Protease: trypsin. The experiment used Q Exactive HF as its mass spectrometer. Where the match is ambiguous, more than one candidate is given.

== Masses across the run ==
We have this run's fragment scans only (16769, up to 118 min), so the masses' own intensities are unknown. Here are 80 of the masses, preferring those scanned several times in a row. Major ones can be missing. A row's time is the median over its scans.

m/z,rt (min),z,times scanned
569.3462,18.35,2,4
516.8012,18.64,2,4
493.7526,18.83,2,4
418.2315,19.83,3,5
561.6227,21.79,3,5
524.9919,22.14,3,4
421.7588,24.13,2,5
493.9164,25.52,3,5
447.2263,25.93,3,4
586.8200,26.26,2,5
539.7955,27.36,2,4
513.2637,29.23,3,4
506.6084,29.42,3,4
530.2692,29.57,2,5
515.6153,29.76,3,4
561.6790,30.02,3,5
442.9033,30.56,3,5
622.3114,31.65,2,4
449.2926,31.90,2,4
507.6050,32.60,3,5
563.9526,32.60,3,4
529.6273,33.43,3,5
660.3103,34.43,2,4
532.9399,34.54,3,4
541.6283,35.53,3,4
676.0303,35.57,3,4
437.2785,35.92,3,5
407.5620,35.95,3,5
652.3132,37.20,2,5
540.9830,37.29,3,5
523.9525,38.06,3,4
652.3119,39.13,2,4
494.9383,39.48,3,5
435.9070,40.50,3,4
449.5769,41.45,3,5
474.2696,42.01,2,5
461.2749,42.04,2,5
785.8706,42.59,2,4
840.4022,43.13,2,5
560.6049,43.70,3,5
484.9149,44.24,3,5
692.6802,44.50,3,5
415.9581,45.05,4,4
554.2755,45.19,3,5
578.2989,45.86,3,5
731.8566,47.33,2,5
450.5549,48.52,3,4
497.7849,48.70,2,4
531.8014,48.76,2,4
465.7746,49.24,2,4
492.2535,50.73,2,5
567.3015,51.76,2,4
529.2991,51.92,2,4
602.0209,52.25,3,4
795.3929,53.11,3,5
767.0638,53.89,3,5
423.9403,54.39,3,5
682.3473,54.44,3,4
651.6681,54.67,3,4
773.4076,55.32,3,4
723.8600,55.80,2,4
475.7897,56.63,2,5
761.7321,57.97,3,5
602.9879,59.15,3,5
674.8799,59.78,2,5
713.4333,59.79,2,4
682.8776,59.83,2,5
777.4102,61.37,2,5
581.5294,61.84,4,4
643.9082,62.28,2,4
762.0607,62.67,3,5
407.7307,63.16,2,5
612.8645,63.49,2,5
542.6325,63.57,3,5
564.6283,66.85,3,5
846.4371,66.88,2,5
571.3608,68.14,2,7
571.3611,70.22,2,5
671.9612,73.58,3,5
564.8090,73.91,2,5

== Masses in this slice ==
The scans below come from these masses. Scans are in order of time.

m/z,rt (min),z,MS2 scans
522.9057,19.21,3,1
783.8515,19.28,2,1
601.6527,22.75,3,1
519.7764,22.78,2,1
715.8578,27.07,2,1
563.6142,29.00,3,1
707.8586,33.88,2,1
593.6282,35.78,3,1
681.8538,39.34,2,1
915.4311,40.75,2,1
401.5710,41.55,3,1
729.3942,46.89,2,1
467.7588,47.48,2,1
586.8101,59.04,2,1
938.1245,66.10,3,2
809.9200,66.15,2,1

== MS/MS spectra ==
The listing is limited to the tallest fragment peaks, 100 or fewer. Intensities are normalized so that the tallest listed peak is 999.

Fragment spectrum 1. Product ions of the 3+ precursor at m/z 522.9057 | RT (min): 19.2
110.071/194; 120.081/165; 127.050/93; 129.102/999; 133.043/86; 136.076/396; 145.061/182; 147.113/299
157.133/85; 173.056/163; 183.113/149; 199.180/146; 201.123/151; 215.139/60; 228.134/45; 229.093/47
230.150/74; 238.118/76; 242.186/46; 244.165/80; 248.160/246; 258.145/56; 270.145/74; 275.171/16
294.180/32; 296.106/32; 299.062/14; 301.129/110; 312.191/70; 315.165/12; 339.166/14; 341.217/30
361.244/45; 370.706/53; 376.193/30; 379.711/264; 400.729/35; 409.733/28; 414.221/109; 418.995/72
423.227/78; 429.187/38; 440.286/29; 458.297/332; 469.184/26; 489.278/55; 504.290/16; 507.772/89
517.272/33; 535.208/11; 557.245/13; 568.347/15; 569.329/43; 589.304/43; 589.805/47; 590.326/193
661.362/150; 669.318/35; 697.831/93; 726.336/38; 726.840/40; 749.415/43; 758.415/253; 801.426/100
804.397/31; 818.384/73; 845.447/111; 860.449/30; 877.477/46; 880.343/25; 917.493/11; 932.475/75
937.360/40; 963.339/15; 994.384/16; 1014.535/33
Peak assignments: imm. H = 110.071; y(1)-H2O = 129.102; imm. C(cam) = 133.043; imm. Y = 136.076; a(2) = 145.061; y(1) = 147.113; b(2) = 173.056; y(2)-H2O = 230.150; y(2) = 248.160; internal PLT-H2O = 294.180; internal PLT = 312.191; y(3) = 361.244; internal YHQ = 429.187; y(4)-H2O = 440.286; y(4) = 458.297; y(8)^2+ = 507.772; internal HQYQ = 557.245; y(5)-H2O = 568.347; y(5)-NH3 = 569.329; y(9)^2+ = 589.304; y(9)^2+ isotope = 589.805; y(10)^2+ = 669.318; y(11)^2+ = 697.831; y(12)^2+ = 726.336; y(12)^2+ isotope = 726.840; y(6) = 749.415; y(7)-NH3 = 860.449; y(7) = 877.477; b(8)-H2O = 963.339; y(8) = 1014.535
Hits:
1) DGGC[+57.0215]YHQYQPLTK (confidence 99%)

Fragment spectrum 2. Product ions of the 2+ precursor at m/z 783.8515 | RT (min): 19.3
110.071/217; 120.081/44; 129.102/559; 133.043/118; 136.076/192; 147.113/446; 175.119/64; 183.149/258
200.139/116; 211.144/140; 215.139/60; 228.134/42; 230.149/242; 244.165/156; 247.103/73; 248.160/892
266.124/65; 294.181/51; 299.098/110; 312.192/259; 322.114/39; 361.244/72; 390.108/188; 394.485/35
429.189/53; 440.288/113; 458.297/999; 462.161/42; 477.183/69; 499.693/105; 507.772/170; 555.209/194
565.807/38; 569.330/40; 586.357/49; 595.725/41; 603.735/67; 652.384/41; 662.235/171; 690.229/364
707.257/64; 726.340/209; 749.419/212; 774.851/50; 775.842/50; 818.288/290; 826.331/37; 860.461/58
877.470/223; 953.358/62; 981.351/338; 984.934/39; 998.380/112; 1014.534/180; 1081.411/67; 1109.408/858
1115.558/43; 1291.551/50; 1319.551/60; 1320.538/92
The same neutral mass as scan 1, at another charge and at about the same time. Recurring here: scan 1's y(2), y(3), y(4), y(6), y(7), y(8), y(8)^2+ and y(12)^2+.
Peak assignments: imm. H = 110.071; y(1)-H2O = 129.102; imm. C(cam) = 133.043; imm. Y = 136.076; y(1) = 147.113; internal PL-CO = 183.149; internal PL = 211.144; internal LT = 215.139; y(2)-H2O = 230.149; y(2) = 248.160; internal HQ = 266.124; internal PLT-H2O = 294.181; internal PLT = 312.192; y(3) = 361.244; b(4) = 390.108; internal YHQ = 429.189; y(4)-H2O = 440.288; y(4) = 458.297; y(8)^2+ = 507.772; b(9)^2+ = 555.209; y(5)-NH3 = 569.330; y(5) = 586.357; b(10)^2+ = 603.735; a(6) = 662.235; b(6) = 690.229; y(12)^2+ = 726.340; y(6) = 749.419; p-H2O^2+ = 774.851; b(7) = 818.288; y(7) = 877.470; a(8) = 953.358; b(8) = 981.351; y(8) = 1014.534; a(9) = 1081.411; b(9) = 1109.408; a(11) = 1291.551; b(11) = 1319.551
Hits:
1) DGGC[+57.0215]YHQYQPLTK (confidence 99%)

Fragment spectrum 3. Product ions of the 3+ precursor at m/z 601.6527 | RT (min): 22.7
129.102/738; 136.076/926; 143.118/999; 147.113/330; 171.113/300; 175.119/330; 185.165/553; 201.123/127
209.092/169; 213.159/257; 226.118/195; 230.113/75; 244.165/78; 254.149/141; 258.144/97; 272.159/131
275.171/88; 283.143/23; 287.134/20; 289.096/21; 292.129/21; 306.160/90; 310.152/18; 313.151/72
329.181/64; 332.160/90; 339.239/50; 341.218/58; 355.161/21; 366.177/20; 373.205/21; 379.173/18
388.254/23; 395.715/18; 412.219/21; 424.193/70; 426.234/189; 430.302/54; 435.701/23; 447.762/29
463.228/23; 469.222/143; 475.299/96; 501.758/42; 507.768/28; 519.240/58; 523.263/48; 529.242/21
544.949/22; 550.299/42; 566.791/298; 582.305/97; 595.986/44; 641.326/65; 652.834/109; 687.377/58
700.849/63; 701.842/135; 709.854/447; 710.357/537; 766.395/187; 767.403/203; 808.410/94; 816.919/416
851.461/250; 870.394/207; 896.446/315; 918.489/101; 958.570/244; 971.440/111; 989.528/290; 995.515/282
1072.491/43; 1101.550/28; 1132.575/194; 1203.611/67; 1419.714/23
Peak assignments: imm. Y = 136.076; a(2) = 143.118; b(2) = 171.113; y(1) = 175.119; a(3) = 244.165; b(3)-H2O = 254.149; b(3) = 272.159; internal NTA = 287.134; internal TAH = 310.152; internal TIN = 329.181; internal HVE = 366.177; b(8)-H2O^2+ = 395.715; internal NTAH = 424.193; y(4) = 475.299; internal HVEY = 529.242; y(14)^3+ = 544.949; y(9)^2+ = 566.791; y(11)^2+ = 652.834; y(12)-H2O^2+ = 700.849; y(12)^2+ = 709.854; y(12)^2+ isotope = 710.357; y(13)^2+ = 766.395; y(6) = 767.403; y(14)-NH3^2+ = 808.410; y(14)^2+ = 816.919; y(7) = 896.446; y(8) = 995.515; y(9) = 1132.575; y(10) = 1203.611
Hits:
1) GITINTAHVEYETAKR (confidence 99%)
Another precursor seems to contribute: GATTC[+57.0215]QLYMR, charge 2, m/z 600.78; its peaks: b(3) = 230.113; y(2) = 306.160; y(3) = 469.222; y(4) = 582.305; y(6) = 870.394; y(7) = 971.440; y(8) = 1072.491

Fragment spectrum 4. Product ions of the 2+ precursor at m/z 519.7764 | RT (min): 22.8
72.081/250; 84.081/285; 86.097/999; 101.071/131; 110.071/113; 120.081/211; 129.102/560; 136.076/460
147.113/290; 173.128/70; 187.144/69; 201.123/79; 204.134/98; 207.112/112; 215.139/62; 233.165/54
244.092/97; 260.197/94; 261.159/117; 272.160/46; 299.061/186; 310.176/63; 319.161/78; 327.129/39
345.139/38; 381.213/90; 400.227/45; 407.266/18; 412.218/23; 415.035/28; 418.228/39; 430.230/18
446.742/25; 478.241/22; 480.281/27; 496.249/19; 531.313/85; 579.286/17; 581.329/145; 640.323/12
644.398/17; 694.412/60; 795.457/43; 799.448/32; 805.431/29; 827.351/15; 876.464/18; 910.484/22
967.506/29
Peak assignments: imm. V = 72.081; imm. K-NH3 = 84.081; imm. L/I = 86.097; a(2) = 101.071; y(1)-H2O = 129.102; imm. Y = 136.076; y(1) = 147.113; internal TV-CO = 173.128; internal TI-CO = 187.144; internal TV = 201.123; internal TI = 215.139; b(3) = 244.092; internal TVA = 272.160; y(2) = 310.176; b(4)-H2O = 327.129; b(4) = 345.139; y(3) = 381.213; y(8)-H2O^2+ = 446.742; y(4) = 480.281; y(5) = 581.329; b(7)-H2O = 640.323; y(6) = 694.412; y(7) = 795.457; y(8) = 910.484; y(9) = 967.506
Hits:
1) AGDTITVAYK (confidence 99%)

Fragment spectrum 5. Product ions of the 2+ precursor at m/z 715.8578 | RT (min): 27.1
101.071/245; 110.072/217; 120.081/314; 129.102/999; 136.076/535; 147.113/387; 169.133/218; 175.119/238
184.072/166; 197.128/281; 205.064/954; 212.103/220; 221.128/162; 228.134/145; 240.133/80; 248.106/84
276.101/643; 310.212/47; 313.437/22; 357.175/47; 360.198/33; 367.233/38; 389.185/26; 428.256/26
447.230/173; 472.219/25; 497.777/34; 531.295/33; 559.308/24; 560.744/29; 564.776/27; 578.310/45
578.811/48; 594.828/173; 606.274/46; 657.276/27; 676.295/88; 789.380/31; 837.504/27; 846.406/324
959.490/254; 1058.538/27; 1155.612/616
Peak assignments: internal PV-CO = 169.133; y(1) = 175.119; internal PV = 197.128; b(2) = 205.064; b(3)-CH4SO = 212.103; internal IN = 228.134; a(3) = 248.106; b(3) = 276.101; internal PVI = 310.212; y(4) = 360.198; internal PVIG = 367.233; y(5) = 447.230; b(5) = 472.219; y(12)^2+ = 578.310; y(12)^2+ isotope = 578.811; y(7) = 676.295; y(8) = 789.380; y(9) = 846.406; y(10) = 959.490; y(12) = 1155.612
Hits:
1) M[+15.9949]GAPVIGINDSGGAR (confidence 99%)

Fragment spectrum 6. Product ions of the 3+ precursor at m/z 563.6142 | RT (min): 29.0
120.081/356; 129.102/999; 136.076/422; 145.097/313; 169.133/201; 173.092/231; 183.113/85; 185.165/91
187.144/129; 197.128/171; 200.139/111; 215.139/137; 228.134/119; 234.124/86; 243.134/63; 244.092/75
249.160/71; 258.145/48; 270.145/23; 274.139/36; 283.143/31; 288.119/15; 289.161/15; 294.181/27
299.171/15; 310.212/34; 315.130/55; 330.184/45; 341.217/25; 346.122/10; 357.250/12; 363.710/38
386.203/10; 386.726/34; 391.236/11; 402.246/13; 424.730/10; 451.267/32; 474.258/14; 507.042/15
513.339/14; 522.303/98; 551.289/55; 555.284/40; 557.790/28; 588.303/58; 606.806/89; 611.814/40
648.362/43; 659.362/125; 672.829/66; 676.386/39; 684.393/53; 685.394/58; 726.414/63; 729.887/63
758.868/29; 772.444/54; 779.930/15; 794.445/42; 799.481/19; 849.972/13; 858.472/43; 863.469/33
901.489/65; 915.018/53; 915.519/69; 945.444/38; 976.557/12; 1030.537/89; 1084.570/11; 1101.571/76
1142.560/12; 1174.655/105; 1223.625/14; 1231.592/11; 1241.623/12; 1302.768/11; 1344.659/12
Peak assignments: imm. Y = 136.076; a(2) = 145.097; b(2) = 173.092; b(3) = 274.139; internal TAD = 288.119; internal ADQ = 315.130; y(5)^2+ = 330.184; y(6)^2+ = 386.726; y(3) = 451.267; y(4) = 522.303; y(9)^2+ = 551.289; y(10)-NH3^2+ = 606.806; y(5) = 659.362; y(11)^2+ = 672.829; y(13)^2+ = 758.868; y(6) = 772.444; y(7) = 901.489; y(8) = 1030.537; y(9) = 1101.571; y(11) = 1344.659
Hits:
1) TATADQAEEIHAYIR (confidence 99%)

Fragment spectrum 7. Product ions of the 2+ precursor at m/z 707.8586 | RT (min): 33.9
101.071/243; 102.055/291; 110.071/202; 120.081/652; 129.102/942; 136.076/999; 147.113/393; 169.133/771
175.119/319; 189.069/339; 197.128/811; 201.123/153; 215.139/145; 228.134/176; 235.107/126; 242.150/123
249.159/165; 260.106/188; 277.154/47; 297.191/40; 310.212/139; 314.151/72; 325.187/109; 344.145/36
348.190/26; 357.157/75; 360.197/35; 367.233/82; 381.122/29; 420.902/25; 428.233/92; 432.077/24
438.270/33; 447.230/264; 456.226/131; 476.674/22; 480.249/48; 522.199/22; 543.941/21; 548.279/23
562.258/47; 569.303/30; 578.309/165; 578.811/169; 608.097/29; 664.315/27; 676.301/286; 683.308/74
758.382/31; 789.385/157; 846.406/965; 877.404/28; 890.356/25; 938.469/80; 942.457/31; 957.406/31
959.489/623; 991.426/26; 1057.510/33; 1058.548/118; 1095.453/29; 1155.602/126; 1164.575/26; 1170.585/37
Compared with scan 5, this peptide measures about 16.00 Da lighter. The peaks in common include scan 5's y(4), y(5), y(7), y(8), y(9), y(10), y(12) and y(12)^2+. Moved by the same mass: that scan's b(2) to 189.069, b(3) to 260.106, b(5) to 456.226.
Peak assignments: y(1) = 175.119; b(2) = 189.069; b(3) = 260.106; internal PVI = 310.212; internal GAPV = 325.187; b(4) = 357.157; y(4) = 360.197; internal PVIG = 367.233; a(5) = 428.233; y(5) = 447.230; b(5) = 456.226; y(10)^2+ = 480.249; y(6) = 562.258; b(6) = 569.303; y(12)^2+ = 578.309; y(12)^2+ isotope = 578.811; y(7) = 676.301; y(8) = 789.385; y(9) = 846.406; y(10)-NH3 = 942.457; y(10) = 959.489; y(11) = 1058.548; y(12) = 1155.602
Hits:
1) MGAPVIGINDSGGAR (confidence 99%)

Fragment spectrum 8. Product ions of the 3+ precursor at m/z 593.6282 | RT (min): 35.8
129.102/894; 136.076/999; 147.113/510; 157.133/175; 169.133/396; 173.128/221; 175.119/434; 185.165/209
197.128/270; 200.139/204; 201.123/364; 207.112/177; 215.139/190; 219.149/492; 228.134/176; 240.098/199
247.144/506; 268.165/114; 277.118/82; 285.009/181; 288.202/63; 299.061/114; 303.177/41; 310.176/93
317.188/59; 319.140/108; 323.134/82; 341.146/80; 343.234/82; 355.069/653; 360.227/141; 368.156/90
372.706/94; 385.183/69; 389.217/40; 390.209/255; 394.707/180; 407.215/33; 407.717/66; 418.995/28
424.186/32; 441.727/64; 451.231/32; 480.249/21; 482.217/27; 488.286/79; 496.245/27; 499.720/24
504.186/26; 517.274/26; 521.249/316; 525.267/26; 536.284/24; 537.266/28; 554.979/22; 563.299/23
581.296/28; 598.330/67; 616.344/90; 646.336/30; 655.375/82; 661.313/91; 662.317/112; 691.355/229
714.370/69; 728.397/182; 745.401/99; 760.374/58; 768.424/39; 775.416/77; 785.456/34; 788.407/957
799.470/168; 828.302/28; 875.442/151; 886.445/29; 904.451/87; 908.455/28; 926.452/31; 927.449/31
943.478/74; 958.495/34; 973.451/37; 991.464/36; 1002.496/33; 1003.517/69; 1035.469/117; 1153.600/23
Peak assignments: y(1) = 175.119; a(2) = 219.149; b(2) = 247.144; internal PVA = 268.165; y(2) = 303.177; b(3) = 360.227; internal QQQ = 385.183; internal FLQ = 389.217; y(3) = 390.209; y(7)^2+ = 394.707; b(4) = 488.286; internal QQC[+57.0215]S = 504.186; internal FLQQ = 517.274; y(4) = 521.249; b(5)-H2O = 598.330; b(5) = 616.344; y(6) = 691.355; y(7) = 788.407; y(8) = 875.442; b(8)-H2O = 973.451; b(8) = 991.464; y(9) = 1035.469
Hits:
1) VFLQQQC[+57.0215]SPVAMSQR (confidence 99%)

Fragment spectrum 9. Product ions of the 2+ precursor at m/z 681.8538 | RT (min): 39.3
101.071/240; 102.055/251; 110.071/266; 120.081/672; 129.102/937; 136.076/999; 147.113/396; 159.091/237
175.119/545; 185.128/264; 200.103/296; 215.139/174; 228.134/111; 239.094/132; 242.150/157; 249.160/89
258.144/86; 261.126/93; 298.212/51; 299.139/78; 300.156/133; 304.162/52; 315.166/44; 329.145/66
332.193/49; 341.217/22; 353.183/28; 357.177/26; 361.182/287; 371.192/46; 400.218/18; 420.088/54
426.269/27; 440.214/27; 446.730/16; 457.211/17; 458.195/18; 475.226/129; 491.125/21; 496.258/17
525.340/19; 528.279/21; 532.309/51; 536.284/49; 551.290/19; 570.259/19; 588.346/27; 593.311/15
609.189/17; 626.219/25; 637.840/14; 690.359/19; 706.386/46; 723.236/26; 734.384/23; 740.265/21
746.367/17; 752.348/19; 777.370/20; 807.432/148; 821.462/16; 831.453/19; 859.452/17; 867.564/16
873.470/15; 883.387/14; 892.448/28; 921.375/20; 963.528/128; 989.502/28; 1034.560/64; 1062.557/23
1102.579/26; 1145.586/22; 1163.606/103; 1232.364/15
Peak assignments: imm. Q = 101.071; imm. E = 102.055; imm. F = 120.081; y(1) = 175.119; b(2) = 200.103; internal AGV = 228.134; internal GVT = 258.144; b(3) = 329.145; internal EAGV = 357.177; y(4) = 536.284; y(6) = 706.386; y(7) = 807.432; y(9) = 963.528; y(10) = 1034.560; y(11)-H2O = 1145.586; y(11) = 1163.606
Hits:
1) AQEAGVTAVVFDR (confidence 99%)

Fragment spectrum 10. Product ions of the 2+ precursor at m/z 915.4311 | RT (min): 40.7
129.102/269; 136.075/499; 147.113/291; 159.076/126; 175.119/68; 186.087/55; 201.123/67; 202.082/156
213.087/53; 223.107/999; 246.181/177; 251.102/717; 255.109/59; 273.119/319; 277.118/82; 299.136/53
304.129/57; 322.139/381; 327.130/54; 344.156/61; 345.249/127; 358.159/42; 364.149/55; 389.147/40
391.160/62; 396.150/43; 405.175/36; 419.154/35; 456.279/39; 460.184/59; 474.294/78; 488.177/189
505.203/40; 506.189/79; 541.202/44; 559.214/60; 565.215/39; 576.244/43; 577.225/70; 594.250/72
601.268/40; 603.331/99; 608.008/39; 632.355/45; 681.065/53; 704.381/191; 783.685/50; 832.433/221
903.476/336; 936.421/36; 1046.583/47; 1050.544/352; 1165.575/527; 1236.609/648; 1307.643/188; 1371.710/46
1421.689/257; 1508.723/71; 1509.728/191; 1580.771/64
Peak assignments: y(1)-H2O = 129.102; imm. Y = 136.075; y(1) = 147.113; internal AS = 159.076; internal NA = 186.087; internal SN = 202.082; a(2) = 223.107; y(2) = 246.181; b(2) = 251.102; internal ASN-H2O = 255.109; internal ASN = 273.119; b(3)-H2O = 304.129; b(3) = 322.139; internal ASNA = 344.156; y(3) = 345.249; internal EEV = 358.159; b(4)-H2O = 391.160; internal AADF = 405.175; y(4)-H2O = 456.279; y(4) = 474.294; b(5)-H2O = 505.203; b(5)-NH3 = 506.189; b(6)-H2O = 576.244; b(6)-NH3 = 577.225; b(6) = 594.250; y(5) = 603.331; y(6) = 704.381; y(7) = 832.433; y(8) = 903.476; y(9) = 1050.544; y(10) = 1165.575; y(11) = 1236.609; y(12) = 1307.643; y(13) = 1421.689; y(14) = 1508.723
Hits:
1) SYASNAADFAQTEEVVK (confidence 99%)

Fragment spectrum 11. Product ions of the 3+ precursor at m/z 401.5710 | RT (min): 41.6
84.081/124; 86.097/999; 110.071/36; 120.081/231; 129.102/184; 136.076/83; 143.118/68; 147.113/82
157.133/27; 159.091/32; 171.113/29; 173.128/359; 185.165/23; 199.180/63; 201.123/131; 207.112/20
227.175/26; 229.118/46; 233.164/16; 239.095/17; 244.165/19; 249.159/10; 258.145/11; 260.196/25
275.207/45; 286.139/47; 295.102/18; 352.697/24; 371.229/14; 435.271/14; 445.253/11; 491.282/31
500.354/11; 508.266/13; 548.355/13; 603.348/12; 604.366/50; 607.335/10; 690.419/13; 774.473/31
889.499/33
Peak assignments: imm. K-NH3 = 84.081; imm. L/I = 86.097; y(1)-H2O = 129.102; internal GI-CO = 143.118; y(1) = 147.113; internal GI = 171.113; a(2) = 173.128; internal LI-CO = 199.180; b(2) = 201.123; internal LI = 227.175; internal ID = 229.118; y(2) = 275.207; internal IDG = 286.139; y(8)^2+ = 445.253; y(4) = 491.282; y(5) = 604.366; y(7) = 774.473; y(8) = 889.499
Hits:
1) SLIDGILTDKK (confidence 99%)

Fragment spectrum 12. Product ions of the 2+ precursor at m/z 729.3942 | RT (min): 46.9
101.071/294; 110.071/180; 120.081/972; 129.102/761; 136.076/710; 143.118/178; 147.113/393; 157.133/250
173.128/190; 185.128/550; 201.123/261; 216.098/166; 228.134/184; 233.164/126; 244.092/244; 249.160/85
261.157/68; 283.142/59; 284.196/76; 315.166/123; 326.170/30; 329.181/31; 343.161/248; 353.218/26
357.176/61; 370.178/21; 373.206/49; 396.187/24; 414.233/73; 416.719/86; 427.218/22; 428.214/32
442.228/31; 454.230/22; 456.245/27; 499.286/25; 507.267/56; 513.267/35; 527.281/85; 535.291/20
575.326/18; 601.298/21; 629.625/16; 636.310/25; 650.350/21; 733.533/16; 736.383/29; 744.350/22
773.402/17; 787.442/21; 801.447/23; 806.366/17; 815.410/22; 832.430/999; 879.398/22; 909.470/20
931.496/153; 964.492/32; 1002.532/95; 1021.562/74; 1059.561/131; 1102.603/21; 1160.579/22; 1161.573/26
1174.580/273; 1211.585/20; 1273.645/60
Peak assignments: imm. Q = 101.071; imm. F = 120.081; a(2) = 157.133; b(2) = 185.128; internal GAV = 228.134; internal N[+0.9840]GA = 244.092; b(3) = 284.196; internal PVE = 326.170; internal AVN[+0.9840]G = 343.161; internal VEQ = 357.176; y(7)^2+ = 416.719; internal PVEQ = 454.230; b(5) = 456.245; a(6) = 499.286; y(4) = 507.267; b(6) = 527.281; internal PVEQF = 601.298; y(5) = 636.310; y(7)-NH3 = 815.410; y(7) = 832.430; y(8) = 931.496; y(9) = 1002.532; y(10) = 1059.561; y(11) = 1174.580; y(12) = 1273.645
Hits:
1) LAVN[+0.9840]GAVPVEQFGR (confidence 99%)

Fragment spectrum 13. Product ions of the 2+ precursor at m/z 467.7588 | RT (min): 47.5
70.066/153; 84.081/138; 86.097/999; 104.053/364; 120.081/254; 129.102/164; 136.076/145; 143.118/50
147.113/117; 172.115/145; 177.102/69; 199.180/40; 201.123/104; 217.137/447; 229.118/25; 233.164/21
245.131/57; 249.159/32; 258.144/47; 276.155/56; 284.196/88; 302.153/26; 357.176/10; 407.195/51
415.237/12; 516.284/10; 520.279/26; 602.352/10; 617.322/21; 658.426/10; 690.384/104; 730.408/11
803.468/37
Peak assignments: imm. K-NH3 = 84.081; imm. L/I = 86.097; imm. M = 104.053; y(1)-H2O = 129.102; y(1) = 147.113; a(2) = 217.137; b(2) = 245.131; y(2)-H2O = 258.144; y(2) = 276.155; internal LGL = 284.196; b(3) = 302.153; y(3) = 407.195; b(4) = 415.237; y(4) = 520.279; y(6) = 690.384; y(7) = 803.468
Hits:
1) MLGLLMEK (confidence 99%)

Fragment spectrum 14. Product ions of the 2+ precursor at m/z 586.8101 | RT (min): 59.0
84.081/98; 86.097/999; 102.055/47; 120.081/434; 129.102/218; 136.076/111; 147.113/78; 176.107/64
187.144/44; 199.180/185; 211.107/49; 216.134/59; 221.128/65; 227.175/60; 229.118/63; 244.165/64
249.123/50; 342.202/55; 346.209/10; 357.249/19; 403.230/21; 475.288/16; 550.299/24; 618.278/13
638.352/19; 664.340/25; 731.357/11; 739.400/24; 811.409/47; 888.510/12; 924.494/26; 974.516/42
Peak assignments: imm. K-NH3 = 84.081; imm. L/I = 86.097; imm. F = 120.081; y(1)-H2O = 129.102; y(1) = 147.113; a(2) = 221.128; b(2) = 249.123; y(3) = 346.209; y(4) = 403.230; y(5) = 550.299; y(6) = 664.340; y(7) = 811.409; y(8) = 924.494
Hits:
1) FTIFNFGAQK (confidence 99%)

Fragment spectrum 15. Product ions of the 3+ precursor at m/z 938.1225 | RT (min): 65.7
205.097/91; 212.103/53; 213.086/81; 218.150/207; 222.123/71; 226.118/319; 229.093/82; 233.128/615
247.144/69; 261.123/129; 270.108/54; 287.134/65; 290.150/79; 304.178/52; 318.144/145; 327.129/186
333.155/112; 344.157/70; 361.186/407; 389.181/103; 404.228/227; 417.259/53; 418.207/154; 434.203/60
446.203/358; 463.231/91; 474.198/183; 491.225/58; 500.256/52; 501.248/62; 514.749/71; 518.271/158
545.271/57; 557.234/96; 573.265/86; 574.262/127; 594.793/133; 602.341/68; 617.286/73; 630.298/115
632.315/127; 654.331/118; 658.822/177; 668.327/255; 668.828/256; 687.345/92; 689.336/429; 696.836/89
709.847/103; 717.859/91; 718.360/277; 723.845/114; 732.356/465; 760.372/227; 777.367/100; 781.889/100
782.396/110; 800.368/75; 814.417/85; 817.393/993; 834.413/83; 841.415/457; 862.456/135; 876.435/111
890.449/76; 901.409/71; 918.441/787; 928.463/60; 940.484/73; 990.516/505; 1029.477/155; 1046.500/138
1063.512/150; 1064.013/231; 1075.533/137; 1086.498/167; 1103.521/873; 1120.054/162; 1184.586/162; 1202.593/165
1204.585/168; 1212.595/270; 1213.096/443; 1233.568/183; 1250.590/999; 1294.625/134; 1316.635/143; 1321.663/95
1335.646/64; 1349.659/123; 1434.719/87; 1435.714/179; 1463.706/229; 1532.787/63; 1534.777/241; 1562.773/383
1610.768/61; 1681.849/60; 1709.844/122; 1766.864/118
Peak assignments: no ion series assigned
Hits: none found

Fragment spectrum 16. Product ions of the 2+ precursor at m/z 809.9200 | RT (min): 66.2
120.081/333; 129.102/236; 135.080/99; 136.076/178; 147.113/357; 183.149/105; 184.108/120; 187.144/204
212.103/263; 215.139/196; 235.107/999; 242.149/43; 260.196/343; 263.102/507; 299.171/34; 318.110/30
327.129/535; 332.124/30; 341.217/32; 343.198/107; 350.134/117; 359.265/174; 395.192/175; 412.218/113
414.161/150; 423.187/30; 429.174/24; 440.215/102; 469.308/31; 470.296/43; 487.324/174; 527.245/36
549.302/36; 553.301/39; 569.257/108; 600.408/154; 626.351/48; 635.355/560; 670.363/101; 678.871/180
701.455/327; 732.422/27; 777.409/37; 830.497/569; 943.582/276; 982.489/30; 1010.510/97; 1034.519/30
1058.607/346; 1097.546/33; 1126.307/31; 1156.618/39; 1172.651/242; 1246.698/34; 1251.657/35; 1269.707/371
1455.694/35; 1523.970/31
Peak assignments: imm. F = 120.081; y(1)-H2O = 129.102; y(1) = 147.113; internal PN-CO = 184.108; internal TI-CO = 187.144; internal PN = 212.103; internal TI = 215.139; a(2) = 235.107; internal IQ = 242.149; y(2) = 260.196; b(2) = 263.102; internal PND = 327.129; b(3)-H2O = 332.124; internal IQV = 341.217; internal TIQ = 343.198; b(3) = 350.134; y(3) = 359.265; internal SPND = 414.161; b(4)-H2O = 429.174; internal PNDI = 440.215; y(4)-NH3 = 470.296; y(4) = 487.324; internal PNDIE = 569.257; y(5) = 600.408; y(11)-H2O^2+ = 626.351; y(11)^2+ = 635.355; y(12)-NH3^2+ = 670.363; y(12)^2+ = 678.871; y(6) = 701.455; y(7) = 830.497; y(8) = 943.582; y(9) = 1058.607; y(10) = 1172.651; y(11) = 1269.707; b(13)-NH3 = 1455.694
Hits:
1) DFSPNDIETIQVLK (confidence 99%)

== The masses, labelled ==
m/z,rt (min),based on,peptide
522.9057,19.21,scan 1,DGGC[+57.0215]YHQYQPLTK
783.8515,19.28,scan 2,DGGC[+57.0215]YHQYQPLTK
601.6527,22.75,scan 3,GITINTAHVEYETAKR
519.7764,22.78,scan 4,AGDTITVAYK
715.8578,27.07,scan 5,M[+15.9949]GAPVIGINDSGGAR
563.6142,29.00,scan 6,TATADQAEEIHAYIR
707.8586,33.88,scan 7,MGAPVIGINDSGGAR
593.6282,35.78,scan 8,VFLQQQC[+57.0215]SPVAMSQR
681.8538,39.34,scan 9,AQEAGVTAVVFDR
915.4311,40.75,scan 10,SYASNAADFAQTEEVVK
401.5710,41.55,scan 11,SLIDGILTDKK
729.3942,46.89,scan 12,LAVN[+0.9840]GAVPVEQFGR
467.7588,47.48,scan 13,MLGLLMEK
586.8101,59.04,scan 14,FTIFNFGAQK
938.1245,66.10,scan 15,unknown
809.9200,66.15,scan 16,DFSPNDIETIQVLK